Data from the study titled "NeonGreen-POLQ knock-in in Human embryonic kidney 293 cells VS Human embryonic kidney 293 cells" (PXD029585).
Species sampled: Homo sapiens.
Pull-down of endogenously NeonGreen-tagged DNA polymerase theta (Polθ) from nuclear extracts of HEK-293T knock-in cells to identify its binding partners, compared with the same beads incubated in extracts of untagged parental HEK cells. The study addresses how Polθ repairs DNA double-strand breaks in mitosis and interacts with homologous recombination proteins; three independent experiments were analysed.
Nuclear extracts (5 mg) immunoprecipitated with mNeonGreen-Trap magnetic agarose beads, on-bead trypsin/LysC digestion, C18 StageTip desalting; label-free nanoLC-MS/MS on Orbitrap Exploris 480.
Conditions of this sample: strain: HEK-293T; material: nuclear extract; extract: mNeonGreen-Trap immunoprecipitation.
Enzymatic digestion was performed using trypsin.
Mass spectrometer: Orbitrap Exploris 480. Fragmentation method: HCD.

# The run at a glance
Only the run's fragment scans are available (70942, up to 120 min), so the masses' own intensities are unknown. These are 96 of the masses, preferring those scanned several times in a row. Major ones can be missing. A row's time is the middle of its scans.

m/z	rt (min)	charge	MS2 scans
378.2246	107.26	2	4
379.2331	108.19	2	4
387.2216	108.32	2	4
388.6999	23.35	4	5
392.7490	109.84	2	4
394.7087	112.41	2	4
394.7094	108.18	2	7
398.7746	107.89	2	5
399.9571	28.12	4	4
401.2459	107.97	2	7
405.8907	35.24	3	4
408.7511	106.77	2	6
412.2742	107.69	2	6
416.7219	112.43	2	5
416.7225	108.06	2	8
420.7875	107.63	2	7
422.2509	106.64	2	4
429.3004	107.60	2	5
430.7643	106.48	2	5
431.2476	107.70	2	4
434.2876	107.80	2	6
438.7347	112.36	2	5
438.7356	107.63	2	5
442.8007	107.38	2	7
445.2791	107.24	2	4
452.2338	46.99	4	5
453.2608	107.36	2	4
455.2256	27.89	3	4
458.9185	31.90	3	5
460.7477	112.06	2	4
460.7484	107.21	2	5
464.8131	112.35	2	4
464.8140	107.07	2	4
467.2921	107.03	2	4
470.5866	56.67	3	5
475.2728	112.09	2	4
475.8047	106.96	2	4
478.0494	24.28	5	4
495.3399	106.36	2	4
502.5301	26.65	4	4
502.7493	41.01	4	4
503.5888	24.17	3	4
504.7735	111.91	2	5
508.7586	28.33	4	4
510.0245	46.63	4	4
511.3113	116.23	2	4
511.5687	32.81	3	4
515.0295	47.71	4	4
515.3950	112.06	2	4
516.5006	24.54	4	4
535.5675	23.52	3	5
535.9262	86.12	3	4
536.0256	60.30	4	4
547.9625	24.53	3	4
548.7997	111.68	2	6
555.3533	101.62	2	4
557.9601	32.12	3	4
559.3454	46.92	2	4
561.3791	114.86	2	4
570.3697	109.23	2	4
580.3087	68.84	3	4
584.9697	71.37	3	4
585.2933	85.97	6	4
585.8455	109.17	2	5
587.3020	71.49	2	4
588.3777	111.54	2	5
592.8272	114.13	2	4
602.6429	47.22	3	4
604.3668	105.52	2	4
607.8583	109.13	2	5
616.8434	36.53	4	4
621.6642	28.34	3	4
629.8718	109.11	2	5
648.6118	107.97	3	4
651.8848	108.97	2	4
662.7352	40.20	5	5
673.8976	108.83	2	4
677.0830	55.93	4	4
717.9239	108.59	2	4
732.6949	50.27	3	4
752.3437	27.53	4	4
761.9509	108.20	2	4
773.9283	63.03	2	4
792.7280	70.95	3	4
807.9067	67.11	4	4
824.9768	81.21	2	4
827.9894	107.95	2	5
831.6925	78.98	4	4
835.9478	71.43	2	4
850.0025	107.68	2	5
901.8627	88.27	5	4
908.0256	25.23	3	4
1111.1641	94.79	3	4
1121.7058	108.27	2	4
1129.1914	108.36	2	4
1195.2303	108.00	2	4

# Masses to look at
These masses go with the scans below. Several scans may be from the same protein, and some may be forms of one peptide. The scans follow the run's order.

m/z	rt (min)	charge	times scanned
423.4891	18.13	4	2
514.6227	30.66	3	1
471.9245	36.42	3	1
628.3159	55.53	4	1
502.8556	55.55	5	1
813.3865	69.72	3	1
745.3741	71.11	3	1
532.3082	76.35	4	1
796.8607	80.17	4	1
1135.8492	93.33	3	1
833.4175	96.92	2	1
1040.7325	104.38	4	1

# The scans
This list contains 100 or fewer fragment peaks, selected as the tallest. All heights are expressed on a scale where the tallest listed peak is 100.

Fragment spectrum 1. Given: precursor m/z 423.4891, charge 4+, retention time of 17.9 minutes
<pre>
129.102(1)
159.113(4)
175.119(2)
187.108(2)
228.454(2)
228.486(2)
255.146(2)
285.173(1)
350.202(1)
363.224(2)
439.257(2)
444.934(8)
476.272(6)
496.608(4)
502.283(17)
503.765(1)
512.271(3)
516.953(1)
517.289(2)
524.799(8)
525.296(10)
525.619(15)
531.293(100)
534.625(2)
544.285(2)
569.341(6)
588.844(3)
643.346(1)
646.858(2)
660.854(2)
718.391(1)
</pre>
Peak assignments: y1+ (175.119), y5+ (569.341), y5++ (285.173), y6++ (363.224), y8++ (476.272), y9++ (524.799), y9+++ (350.202), y10++ (588.844), y11+++ (444.934), y13+++ (502.283), y14+++ (531.293), b2+ (187.108), b6+ (643.346), b12++ (660.854), y2-NH3+ (255.146), a2+ (159.113), y9++ M+1 (525.296)
Ranked matches:
1. VSGDRKPPERPTVPR (high, 99%)

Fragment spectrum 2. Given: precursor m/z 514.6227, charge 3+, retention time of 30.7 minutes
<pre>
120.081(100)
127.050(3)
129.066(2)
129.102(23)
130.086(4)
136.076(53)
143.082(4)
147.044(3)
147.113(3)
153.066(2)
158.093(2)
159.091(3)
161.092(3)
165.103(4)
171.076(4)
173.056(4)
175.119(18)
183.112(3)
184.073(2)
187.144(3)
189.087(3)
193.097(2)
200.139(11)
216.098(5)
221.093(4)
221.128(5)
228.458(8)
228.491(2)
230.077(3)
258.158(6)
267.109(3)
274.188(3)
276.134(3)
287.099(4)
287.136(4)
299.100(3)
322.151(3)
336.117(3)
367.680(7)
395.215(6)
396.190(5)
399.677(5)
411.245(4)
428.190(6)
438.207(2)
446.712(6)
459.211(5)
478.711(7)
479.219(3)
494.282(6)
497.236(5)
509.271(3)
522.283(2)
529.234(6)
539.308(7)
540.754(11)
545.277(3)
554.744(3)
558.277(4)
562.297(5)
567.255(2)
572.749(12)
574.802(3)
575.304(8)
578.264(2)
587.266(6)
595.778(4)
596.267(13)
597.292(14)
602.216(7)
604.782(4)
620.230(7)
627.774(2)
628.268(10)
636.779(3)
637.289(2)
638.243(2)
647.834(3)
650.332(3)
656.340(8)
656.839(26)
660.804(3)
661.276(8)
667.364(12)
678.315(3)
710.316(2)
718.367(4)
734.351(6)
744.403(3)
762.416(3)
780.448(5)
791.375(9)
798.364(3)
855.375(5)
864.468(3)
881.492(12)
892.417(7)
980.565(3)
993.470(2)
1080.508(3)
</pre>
Peak assignments: y1+ (175.119), y2+ (274.188), y3+ (411.245), y4+ (539.308), y5+ (667.364), y6+ (780.448), y7+ (881.492), y8+ (980.565), b5+ (562.297), b7+ (762.416), y1-NH3+ (158.093), y4-NH3+ (522.283), y5-NH3+ (650.332), y7-NH3+ (864.468), b2-H2O+ (258.158), b5-NH3+ (545.277), b7-H2O+ (744.403), int TNA (287.136), F immonium (120.081)
Ranked matches:
1. KFTNAVTLQQHVR (high, 99%)
Apparently also in the isolation window: YGDGGSTFQSTTGHCVHM[Oxidation]R (4+), giving b2+ (221.093), b3+ (336.117), y3+ (459.211), b7+ (638.243), y7+ (855.375)

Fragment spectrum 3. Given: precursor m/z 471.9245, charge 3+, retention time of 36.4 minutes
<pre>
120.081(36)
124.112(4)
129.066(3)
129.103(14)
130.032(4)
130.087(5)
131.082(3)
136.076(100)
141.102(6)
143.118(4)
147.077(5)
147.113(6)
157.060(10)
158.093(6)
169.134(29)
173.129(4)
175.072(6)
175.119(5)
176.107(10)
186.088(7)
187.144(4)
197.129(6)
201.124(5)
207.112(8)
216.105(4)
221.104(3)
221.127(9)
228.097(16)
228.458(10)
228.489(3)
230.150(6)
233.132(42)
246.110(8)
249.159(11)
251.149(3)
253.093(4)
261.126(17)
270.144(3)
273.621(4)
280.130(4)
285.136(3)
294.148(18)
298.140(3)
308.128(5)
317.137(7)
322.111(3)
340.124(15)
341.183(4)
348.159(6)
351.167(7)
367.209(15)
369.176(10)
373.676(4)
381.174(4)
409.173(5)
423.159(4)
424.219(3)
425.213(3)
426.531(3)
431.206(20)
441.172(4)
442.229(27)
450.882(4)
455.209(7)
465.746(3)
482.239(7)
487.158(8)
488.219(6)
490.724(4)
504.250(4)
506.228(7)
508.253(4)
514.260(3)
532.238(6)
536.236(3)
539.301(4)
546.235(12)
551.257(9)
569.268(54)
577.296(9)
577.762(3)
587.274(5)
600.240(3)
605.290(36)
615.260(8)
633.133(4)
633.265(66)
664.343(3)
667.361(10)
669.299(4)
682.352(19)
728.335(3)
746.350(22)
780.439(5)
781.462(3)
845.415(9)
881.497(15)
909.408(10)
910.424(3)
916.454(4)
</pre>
Compared with scan 2, the neutral mass is about 128.09 Da lighter. Shared peaks include that scan's y1+, y4+, y5+, y6+ and y7+.
Peak assignments: y1+ (175.119), y4+ (539.301), y5+ (667.361), y6+ (780.439), y7+ (881.497), y1-NH3+ (158.093), a2+ (221.127), F immonium (120.081)
Ranked matches:
1. FTNAVTLQQHVR (fairly high, 90%)
Apparently also in the isolation window: M[Oxidation]LSSAYISDHM[Oxidation]K (3+), giving y1+ (147.113), b2+ (261.126), y2+ (294.148), b3+ (348.159), y3+ (431.206), b5+ (506.228), y4+ (546.235), y5+ (633.265), y6+ (746.350), y7+ (909.408)

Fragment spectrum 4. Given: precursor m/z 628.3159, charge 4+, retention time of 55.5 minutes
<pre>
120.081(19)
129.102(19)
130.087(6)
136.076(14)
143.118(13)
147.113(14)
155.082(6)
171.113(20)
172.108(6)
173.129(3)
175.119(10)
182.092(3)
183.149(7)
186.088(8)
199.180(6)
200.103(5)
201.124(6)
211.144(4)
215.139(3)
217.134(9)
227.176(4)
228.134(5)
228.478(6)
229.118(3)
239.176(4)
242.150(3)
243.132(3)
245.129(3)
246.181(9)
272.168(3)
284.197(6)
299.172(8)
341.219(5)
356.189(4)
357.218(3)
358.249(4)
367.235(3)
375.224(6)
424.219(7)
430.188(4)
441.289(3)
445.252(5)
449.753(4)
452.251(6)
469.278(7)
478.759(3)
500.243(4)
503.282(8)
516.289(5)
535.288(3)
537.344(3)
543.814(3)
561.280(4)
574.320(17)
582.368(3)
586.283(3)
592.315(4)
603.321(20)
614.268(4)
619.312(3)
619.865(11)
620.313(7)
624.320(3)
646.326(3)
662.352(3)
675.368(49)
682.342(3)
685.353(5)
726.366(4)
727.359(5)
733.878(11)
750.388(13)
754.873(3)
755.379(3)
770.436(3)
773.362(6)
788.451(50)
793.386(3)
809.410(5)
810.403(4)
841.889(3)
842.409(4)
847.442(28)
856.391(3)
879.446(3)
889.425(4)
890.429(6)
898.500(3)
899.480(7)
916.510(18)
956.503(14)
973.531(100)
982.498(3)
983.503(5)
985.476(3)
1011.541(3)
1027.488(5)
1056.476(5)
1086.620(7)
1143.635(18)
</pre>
Peak assignments: y1+ (175.119), y5+ (445.252), y6+ (516.289), y7+ (603.321), y8+ (750.388), y9+ (847.442), y14++ (685.353), y15++ (733.878), b2+ (200.103), b20+++ (727.359), b2-H2O+ (182.092), b5-NH3+ (614.268), b6-H2O+ (726.366), b8-NH3+ (1027.488), b10-NH3++ (619.312), b13-H2O++ (754.873), a2+ (172.108), int AGG (186.088), int FHLY (561.280), int PLGSQH (620.313), F immonium (120.081), Y immonium (136.076), b13-H2O++ M+1 (755.379)
Ranked matches:
1. QAFFHLYHPLGSQHPFSAGGVGR (fairly high, 90%)
Apparently also in the isolation window: LGIGQLTAQEVK (2+), giving y1+ (147.113), b2+ (171.113), y2+ (246.181), b3+ (284.197), b4+ (341.219), y3+ (375.224), b5+ (469.278), y4+ (503.282), y5+ (574.320), y6+ (675.368), y7+ (788.451), y8+ (916.510), y9+ (973.531), b10+ (1011.541), y10+ (1086.620), y11+ (1143.635)

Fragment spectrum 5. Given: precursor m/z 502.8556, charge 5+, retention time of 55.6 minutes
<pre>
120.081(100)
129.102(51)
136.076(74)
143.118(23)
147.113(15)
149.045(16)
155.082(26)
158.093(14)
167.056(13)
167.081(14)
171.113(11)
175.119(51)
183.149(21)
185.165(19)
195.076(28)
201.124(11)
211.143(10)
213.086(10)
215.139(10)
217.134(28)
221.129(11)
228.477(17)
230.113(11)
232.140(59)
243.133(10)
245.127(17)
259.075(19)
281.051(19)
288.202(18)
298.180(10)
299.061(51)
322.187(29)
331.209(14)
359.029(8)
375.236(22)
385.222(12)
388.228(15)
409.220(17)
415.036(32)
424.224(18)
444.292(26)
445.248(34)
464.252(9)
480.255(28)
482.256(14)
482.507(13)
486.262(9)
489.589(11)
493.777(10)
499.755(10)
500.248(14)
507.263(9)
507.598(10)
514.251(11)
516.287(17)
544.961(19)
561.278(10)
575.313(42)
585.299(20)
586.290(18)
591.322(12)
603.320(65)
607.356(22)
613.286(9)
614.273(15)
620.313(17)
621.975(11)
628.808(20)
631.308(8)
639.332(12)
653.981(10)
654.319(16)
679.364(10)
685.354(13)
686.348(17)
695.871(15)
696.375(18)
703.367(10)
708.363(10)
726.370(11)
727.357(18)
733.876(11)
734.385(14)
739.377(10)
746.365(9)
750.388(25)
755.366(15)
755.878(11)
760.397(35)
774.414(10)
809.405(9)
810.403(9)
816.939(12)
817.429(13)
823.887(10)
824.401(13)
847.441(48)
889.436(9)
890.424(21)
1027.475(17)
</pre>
Same neutral mass as scan 4, in a different charge state and at about the same time. The peaks in common include scan 4's y1+, y5+, y6+, y7+, y8+, y9+, y14++ and y15++.
Peak assignments: y1+ (175.119), y2+ (232.140), y3+ (331.209), y4+ (388.228), y5+ (445.248), y6+ (516.287), y7+ (603.320), y8+ (750.388), y9+ (847.441), y9++ (424.224), y13++ (628.808), y14++ (685.354), y15++ (733.876), y15+++ (489.589), b5+ (631.308), b20+++ (727.357), y1-NH3+ (158.093), y7-NH3+ (586.290), b5-H2O+ (613.286), b5-NH3+ (614.273), b6-H2O+ (726.370), b7-H2O+ (889.436), b7-NH3+ (890.424), b8-NH3+ (1027.475), b8-NH3++ (514.251), b13-NH3++ (755.366), b14-NH3++ (823.887), int FHLY (561.278), int PLGSQH (620.313), F immonium (120.081), Y immonium (136.076)
Ranked matches:
1. QAFFHLYHPLGSQHPFSAGGVGR (high, 99%)

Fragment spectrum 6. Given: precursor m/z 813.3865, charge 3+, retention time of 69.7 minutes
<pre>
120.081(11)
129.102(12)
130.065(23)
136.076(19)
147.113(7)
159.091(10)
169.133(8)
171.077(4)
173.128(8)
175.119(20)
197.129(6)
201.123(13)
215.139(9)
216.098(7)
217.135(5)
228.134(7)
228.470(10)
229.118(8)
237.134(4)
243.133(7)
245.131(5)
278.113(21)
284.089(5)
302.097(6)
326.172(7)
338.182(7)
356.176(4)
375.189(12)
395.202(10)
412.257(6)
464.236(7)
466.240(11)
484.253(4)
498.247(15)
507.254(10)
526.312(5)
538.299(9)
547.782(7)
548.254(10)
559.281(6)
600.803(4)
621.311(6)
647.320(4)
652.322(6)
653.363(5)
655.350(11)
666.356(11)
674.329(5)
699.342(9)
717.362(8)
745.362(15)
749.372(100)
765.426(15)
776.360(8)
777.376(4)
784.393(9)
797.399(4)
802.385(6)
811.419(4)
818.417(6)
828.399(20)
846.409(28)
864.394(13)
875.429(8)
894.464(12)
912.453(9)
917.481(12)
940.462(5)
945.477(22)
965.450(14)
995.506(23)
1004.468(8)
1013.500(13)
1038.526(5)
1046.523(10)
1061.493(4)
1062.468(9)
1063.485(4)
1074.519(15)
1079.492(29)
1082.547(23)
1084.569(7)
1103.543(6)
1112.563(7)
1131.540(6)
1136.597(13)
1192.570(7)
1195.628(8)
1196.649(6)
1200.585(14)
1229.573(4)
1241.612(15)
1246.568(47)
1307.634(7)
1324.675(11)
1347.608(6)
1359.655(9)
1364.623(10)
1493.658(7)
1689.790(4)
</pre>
Peak assignments: y1+ (175.119), y2+ (338.182), y3+ (395.202), y4+ (466.240), y5+ (652.322), y6+ (749.372), y6++ (375.189), y7+ (864.394), y8+ (965.450), y9+ (1079.492), y10+ (1192.570), y12+ (1364.623), y13+ (1493.658), b5+ (559.281), b6+ (745.362), b7+ (846.409), b8+ (945.477), b9+ (1074.519), b10+ (1131.540), b11+ (1246.568), b12+ (1359.655), y9-NH3+ (1062.468), b7-H2O+ (828.399), b8-H2O++ (464.236), a6+ (717.362), a7+ (818.417), a8+ (917.481), a9+ (1046.523), a10+ (1103.543), int TV-CO (173.128), int TV (201.123), int NT (216.098), int IN (228.134), int EV (229.118), int EGD-H2O (284.089), int EGD (302.097), Y immonium (136.076), W immonium (159.091)
Ranked matches:
1. REVSSWTVEGDINTDPWAGYR (high, 99%)
Apparently also in the isolation window: RQQLEEQTVELSTEVQSLYR (3+), giving b4+ (526.312), y4+ (538.299), b5+ (655.350), y5+ (666.356), y6+ (765.426), b6+ (784.393), y7+ (894.464), b7+ (912.453), b8+ (1013.500), y9+ (1082.547), b9+ (1112.563), y10+ (1195.628), b10+ (1241.612), y11+ (1324.675)

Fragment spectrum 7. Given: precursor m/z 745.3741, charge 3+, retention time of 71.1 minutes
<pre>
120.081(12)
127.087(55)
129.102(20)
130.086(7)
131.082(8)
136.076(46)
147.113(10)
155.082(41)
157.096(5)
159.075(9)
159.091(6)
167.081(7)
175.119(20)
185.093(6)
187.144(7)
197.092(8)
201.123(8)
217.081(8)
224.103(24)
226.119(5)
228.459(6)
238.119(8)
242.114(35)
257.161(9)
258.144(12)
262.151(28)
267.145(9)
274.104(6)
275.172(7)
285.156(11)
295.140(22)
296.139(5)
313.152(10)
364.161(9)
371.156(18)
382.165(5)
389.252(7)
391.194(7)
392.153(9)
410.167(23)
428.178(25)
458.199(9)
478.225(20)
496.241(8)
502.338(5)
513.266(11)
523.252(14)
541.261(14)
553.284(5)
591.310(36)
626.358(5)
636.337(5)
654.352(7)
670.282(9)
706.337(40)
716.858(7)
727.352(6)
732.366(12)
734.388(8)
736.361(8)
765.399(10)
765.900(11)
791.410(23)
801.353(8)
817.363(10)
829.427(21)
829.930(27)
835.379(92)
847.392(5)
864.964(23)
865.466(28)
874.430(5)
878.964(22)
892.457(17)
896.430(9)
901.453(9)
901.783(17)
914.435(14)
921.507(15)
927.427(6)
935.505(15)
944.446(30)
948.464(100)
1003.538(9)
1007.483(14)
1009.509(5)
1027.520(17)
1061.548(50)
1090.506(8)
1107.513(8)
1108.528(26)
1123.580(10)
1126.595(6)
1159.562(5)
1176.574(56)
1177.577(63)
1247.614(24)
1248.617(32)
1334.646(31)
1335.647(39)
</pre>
Peak assignments: y1+ (175.119), y3+ (389.252), y4+ (502.338), y6+ (734.388), y7+ (791.410), y8+ (892.457), y9+ (1007.483), y10+ (1108.528), b2+ (159.075), b7+ (801.353), b8+ (914.435), b9+ (1027.520), b10+ (1126.595), y10-H2O+ (1090.506), b8-H2O+ (896.430), b9-H2O+ (1009.509), a2+ (131.082), F immonium (120.081)
Ranked matches:
1. SAQFEHTLLVTDTGCEILTR (fairly high, 90%)
Apparently also in the isolation window: GPSADLLEDLSESR (2+), giving b2+ (155.082), b3+ (242.114), y2+ (262.151), b4+ (313.152), y3+ (391.194), b5+ (428.178), y4+ (478.225), b6+ (541.261), y5+ (591.310), b7+ (654.352), y6+ (706.337), y7+ (835.379), y8+ (948.464), y9+ (1061.548), y10+ (1176.574), y11+ (1247.614), y12+ (1334.646)

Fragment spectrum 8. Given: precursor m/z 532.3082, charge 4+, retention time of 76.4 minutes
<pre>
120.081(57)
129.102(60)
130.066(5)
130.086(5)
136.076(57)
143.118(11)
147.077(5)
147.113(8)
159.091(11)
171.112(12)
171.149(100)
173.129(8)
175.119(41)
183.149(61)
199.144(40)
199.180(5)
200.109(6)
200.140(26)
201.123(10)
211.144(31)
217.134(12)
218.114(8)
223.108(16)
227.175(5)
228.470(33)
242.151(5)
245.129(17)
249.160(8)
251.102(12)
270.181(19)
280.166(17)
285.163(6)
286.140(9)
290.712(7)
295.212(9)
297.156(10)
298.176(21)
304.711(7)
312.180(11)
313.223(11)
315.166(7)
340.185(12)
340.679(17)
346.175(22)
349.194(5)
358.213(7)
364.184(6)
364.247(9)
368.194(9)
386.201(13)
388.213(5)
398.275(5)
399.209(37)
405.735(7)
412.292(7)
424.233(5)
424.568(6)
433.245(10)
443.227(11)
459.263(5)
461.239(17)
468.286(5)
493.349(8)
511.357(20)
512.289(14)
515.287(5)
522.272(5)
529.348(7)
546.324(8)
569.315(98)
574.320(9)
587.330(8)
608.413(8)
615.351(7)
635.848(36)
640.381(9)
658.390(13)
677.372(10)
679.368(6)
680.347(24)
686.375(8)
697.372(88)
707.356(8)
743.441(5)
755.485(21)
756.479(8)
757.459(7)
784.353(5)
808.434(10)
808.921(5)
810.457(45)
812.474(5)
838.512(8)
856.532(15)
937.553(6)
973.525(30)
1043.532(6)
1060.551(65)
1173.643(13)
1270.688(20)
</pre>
Peak assignments: y1+ (175.119), y2+ (312.180), y3+ (399.209), y3++ (200.109), y4+ (512.289), y5+ (569.315), y5++ (285.163), y6+ (697.372), y6++ (349.194), y7+ (810.457), y7++ (405.735), y8+ (973.525), y9+ (1060.551), y10+ (1173.643), y10++ (587.330), y11+ (1270.688), y11++ (635.848), y11+++ (424.233), y12++ (686.375), y14++ (808.434), b2+ (199.144), b3+ (270.181), b4+ (398.275), b5+ (511.357), b6+ (608.413), b6++ (304.711), b7+ (755.485), b8+ (856.532), y6-H2O+ (679.368), y6-NH3+ (680.347), y6-H2O++ (340.185), y6-NH3++ (340.679), y9-NH3+ (1043.532), y9-NH3++ (522.272), y12-H2O++ (677.372), b5-H2O+ (493.349), b8-H2O+ (838.512), b9-H2O++ (468.286), a2+ (171.149), int VA-CO (143.118), int VA (171.112), int LS-CO (173.129), int LP-CO (183.149), int AK (200.140), int LS (201.123), int LP (211.144), int PF-CO (217.134), int SY-CO (223.108), int IQ (242.151), int PF (245.129), int SY (251.102), int PLS-H2O (280.166), int PLS (298.176), int AKL (313.223), int PFT (346.175), int LPF (358.213), int LSY (364.184), int QGLS (386.201), int VAKL (412.292), int PFTP (443.227), int LPFT (459.263), int PLSY (461.239), int PLSYI (574.320), F immonium (120.081), Y immonium (136.076), y11+++ M+1 (424.568)
Ranked matches:
1. VVAKLPFTPLSYIQGLSHR (high, 99%)

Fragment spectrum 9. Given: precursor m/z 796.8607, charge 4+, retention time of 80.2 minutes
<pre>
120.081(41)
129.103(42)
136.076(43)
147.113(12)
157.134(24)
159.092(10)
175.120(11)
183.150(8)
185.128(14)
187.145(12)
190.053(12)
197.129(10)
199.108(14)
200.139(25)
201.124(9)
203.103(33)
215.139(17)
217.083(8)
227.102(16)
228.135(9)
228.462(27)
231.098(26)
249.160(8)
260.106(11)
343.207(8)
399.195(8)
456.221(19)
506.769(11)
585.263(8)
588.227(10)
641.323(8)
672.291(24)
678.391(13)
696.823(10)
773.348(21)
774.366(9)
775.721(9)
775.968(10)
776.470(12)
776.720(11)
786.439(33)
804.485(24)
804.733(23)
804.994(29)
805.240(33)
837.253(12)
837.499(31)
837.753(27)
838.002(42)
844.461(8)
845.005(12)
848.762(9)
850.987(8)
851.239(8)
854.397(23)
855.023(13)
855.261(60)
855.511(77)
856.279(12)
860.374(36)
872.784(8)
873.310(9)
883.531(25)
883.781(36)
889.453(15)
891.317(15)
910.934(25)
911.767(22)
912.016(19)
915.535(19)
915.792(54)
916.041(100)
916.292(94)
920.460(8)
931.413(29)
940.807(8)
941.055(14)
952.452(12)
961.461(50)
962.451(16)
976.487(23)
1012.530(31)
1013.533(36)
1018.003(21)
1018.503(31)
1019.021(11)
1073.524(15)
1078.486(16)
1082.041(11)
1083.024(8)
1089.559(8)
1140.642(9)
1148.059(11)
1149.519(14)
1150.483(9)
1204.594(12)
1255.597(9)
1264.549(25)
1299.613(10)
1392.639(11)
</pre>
Peak assignments: y1+ (147.113), y3+ (399.195), y4+ (456.221), y5+ (585.263), y6+ (672.291), y7+ (773.348), y8+ (860.374), y9+ (931.413), y10+ (1078.486), y11+ (1149.519), y12+ (1264.549), y13+ (1392.639), y13++ (696.823), y16++ (854.397), y17++ (910.934), y18++ (961.461), y19++ (1018.003), y20++ (1082.041), y23++ (1255.597), b2+ (231.098), b5+ (588.227), y1-H2O+ (129.103), y18-H2O++ (952.452), y20-NH3++ (1073.524), a2+ (203.103), F immonium (120.081), y19++ M+1 (1018.503)
Ranked matches:
1. TEDNQSSEMQLTIDSLKDAFASTSEGHDK (high, 99%)

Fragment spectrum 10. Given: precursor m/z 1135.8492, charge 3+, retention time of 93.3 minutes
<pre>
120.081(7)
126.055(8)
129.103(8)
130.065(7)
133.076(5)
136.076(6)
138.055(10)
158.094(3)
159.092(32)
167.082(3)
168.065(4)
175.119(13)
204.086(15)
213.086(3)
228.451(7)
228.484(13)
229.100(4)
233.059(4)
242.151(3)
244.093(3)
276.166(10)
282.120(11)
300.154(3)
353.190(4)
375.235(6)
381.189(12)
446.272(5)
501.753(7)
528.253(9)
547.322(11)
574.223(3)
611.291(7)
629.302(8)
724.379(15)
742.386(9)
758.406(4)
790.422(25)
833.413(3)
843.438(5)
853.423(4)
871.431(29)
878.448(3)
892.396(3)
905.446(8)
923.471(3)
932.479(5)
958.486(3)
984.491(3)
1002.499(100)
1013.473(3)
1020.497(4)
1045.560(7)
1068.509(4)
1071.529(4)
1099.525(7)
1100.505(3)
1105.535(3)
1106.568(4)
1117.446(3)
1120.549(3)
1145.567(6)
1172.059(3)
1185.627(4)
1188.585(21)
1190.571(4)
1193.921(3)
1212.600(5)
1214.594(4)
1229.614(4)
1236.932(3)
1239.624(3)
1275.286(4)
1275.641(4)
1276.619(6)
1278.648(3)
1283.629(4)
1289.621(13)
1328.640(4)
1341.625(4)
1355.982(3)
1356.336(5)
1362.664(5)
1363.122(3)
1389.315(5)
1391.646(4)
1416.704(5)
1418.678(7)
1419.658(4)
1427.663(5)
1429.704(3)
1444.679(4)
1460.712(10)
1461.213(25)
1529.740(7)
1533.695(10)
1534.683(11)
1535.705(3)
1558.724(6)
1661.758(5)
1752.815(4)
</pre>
Peak assignments: y1+ (175.119), y2+ (276.166), y3+ (375.235), y4+ (446.272), y5+ (547.322), y7+ (790.422), y8+ (905.446), y9+ (1002.499), y9++ (501.753), y10+ (1188.585), y11+ (1289.621), y12+ (1418.678), y13+ (1533.695), y14+ (1661.758), b3+ (282.120), b4+ (381.189), b5+ (528.253), b6+ (629.302), b7+ (742.386), b8+ (871.431), b10+ (1099.525), b11+ (1212.600), y1-NH3+ (158.094), y9-H2O+ (984.491), b6-H2O+ (611.291), b7-H2O+ (724.379), b8-H2O+ (853.423), a4+ (353.190), a8+ (843.438), a10+ (1071.529), int PD (213.086), int PM (229.100), int CE (233.059), int QD (244.093), F immonium (120.081), W immonium (159.092)
Ranked matches:
1. SGHVFTIEPMICEGGWQDETWPDGWTAVTR (high, 99%)

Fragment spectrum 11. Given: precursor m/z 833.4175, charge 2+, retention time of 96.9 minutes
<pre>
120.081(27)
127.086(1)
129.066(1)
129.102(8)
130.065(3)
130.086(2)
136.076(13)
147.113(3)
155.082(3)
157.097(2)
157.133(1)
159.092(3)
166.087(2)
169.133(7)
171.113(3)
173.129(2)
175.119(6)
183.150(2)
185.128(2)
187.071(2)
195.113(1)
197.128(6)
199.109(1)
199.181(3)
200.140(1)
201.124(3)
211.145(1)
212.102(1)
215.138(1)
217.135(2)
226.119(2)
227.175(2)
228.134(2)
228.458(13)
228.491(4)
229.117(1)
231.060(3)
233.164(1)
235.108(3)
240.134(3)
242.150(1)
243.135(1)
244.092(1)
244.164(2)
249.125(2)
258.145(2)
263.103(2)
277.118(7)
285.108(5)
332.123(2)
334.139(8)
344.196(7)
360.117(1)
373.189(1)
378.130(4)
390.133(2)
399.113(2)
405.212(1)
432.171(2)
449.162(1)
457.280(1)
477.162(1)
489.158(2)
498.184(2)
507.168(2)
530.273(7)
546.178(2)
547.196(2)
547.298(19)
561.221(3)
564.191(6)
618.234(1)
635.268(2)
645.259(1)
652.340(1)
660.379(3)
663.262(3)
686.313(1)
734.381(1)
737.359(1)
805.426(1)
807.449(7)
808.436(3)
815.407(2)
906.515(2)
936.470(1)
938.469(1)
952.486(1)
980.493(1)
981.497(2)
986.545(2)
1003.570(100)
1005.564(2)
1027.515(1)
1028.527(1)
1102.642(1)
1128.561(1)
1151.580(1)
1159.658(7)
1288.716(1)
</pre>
Peak assignments: y1+ (175.119), y4+ (547.298), y5+ (660.379), y6+ (807.449), y7+ (906.515), y8+ (1003.570), y9+ (1102.642), y10+ (1159.658), y11+ (1288.716), b2+ (231.060), b3+ (378.130), b4+ (507.168), b5+ (564.191), b6+ (663.262), y4-NH3+ (530.273), y8-NH3+ (986.545), b3-H2O+ (360.117), b4-H2O+ (489.158), b5-H2O+ (546.178), b6-H2O+ (645.259), a6+ (635.268), int GV-CO (129.102), int GV (157.097), int VP-CO (169.133), int IP-CO (183.150), int EG (187.071), int VP (197.128), int IP (211.145), int DF-CO (235.108), int FE-CO (249.125), int DF (263.103), int FE (277.118), int FEG (334.139), int PVF (344.196), int PFQ (373.189), int DFEG (449.162), int PVFI (457.280), F immonium (120.081)
Ranked matches:
1. DDFEGVPVFIPFQR (high, 99%)

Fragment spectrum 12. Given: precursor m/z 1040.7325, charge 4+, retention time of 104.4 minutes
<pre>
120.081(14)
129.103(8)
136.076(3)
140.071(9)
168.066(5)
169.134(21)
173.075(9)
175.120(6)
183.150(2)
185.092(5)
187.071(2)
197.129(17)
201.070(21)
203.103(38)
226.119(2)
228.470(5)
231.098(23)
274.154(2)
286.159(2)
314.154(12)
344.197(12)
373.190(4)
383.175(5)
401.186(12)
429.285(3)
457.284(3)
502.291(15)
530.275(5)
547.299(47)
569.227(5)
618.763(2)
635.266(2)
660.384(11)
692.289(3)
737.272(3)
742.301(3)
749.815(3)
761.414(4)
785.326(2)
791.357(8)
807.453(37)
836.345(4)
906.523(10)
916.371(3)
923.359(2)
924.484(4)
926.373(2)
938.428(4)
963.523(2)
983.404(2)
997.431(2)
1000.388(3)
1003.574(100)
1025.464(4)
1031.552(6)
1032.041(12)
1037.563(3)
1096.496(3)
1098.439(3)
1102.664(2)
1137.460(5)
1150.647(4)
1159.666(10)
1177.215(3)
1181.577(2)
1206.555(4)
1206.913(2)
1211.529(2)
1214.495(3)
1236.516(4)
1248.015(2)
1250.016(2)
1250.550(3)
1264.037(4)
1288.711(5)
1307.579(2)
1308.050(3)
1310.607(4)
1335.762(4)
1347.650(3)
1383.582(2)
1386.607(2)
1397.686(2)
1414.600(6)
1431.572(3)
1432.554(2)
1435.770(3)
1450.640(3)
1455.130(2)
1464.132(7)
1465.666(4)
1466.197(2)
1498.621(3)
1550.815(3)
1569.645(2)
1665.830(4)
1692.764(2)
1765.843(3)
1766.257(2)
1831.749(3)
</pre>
Compared with scan 11, the neutral mass is about 2494.08 Da heavier. Recurring here: scan 11's y1+, y4+, y5+, y6+, y7+, y8+, y10+ and y11+.
Peak assignments: y1+ (175.120), y4+ (547.299), y4++ (274.154), y5+ (660.384), y6+ (807.453), y7+ (906.523), y8+ (1003.574), y8++ (502.291), y10+ (1159.666), y11+ (1288.711), y12+ (1435.770), y13+ (1550.815), y14+ (1665.830), y23++ (1347.650), y30+++ (1177.215), y34+++ (1310.607), b2+ (231.098), y4-NH3+ (530.275), a2+ (203.103), int VP-CO (169.134), int PC-CO (173.075), int SP (185.092), int DA (187.071), int VP (197.129), int PC (201.070), int PCL (314.154), int PVF (344.197), int PFQ (373.190), int PCLS (401.186), int PVFI (457.284), int PEDEEH (737.272), F immonium (120.081)
Ranked matches:
1. TEPCLSPEDEEHVFDAFDASFKDDFEGVPVFIPFQR (fairly high, 90%)

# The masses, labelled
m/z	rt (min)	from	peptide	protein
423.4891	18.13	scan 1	VSGDRKPPERPTVPR	ZFP41
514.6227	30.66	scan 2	KFTNAVTLQQHVR	SALL2
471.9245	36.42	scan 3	FTNAVTLQQHVR	SALL2
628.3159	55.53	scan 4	QAFFHLYHPLGSQHPFSAGGVGR	SALL2
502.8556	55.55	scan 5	QAFFHLYHPLGSQHPFSAGGVGR	SALL2
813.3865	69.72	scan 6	REVSSWTVEGDINTDPWAGYR	METAP1
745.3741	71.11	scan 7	SAQFEHTLLVTDTGCEILTR	METAP1
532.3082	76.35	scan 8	VVAKLPFTPLSYIQGLSHR	TMCO1
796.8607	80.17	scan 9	TEDNQSSEMQLTIDSLKDAFASTSEGHDK	FAM169A
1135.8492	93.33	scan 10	SGHVFTIEPMICEGGWQDETWPDGWTAVTR	METAP1
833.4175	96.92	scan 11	DDFEGVPVFIPFQR	ZFP41
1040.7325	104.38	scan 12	TEPCLSPEDEEHVFDAFDASFKDDFEGVPVFIPFQR	ZFP41

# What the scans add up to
- Scans 1, 11 and 12: 3 peptides of Zinc finger protein 41 homolog (ZFP41, Q8N8Y5). These scans cover residues 30-44 and 48-83 of its 198 residues.
- Scans 2, 3, 4 and 5: 3 peptides of Sal-like protein 2 (SALL2, Q9Y467). These scans cover residues 272-294 and 699-711 of its 1007 residues.
- Scans 6, 7 and 10: 3 peptides of Methionine aminopeptidase 1 (METAP1, P53582). These scans cover residues 62-82, 320-349 and 354-373 of its 386 residues.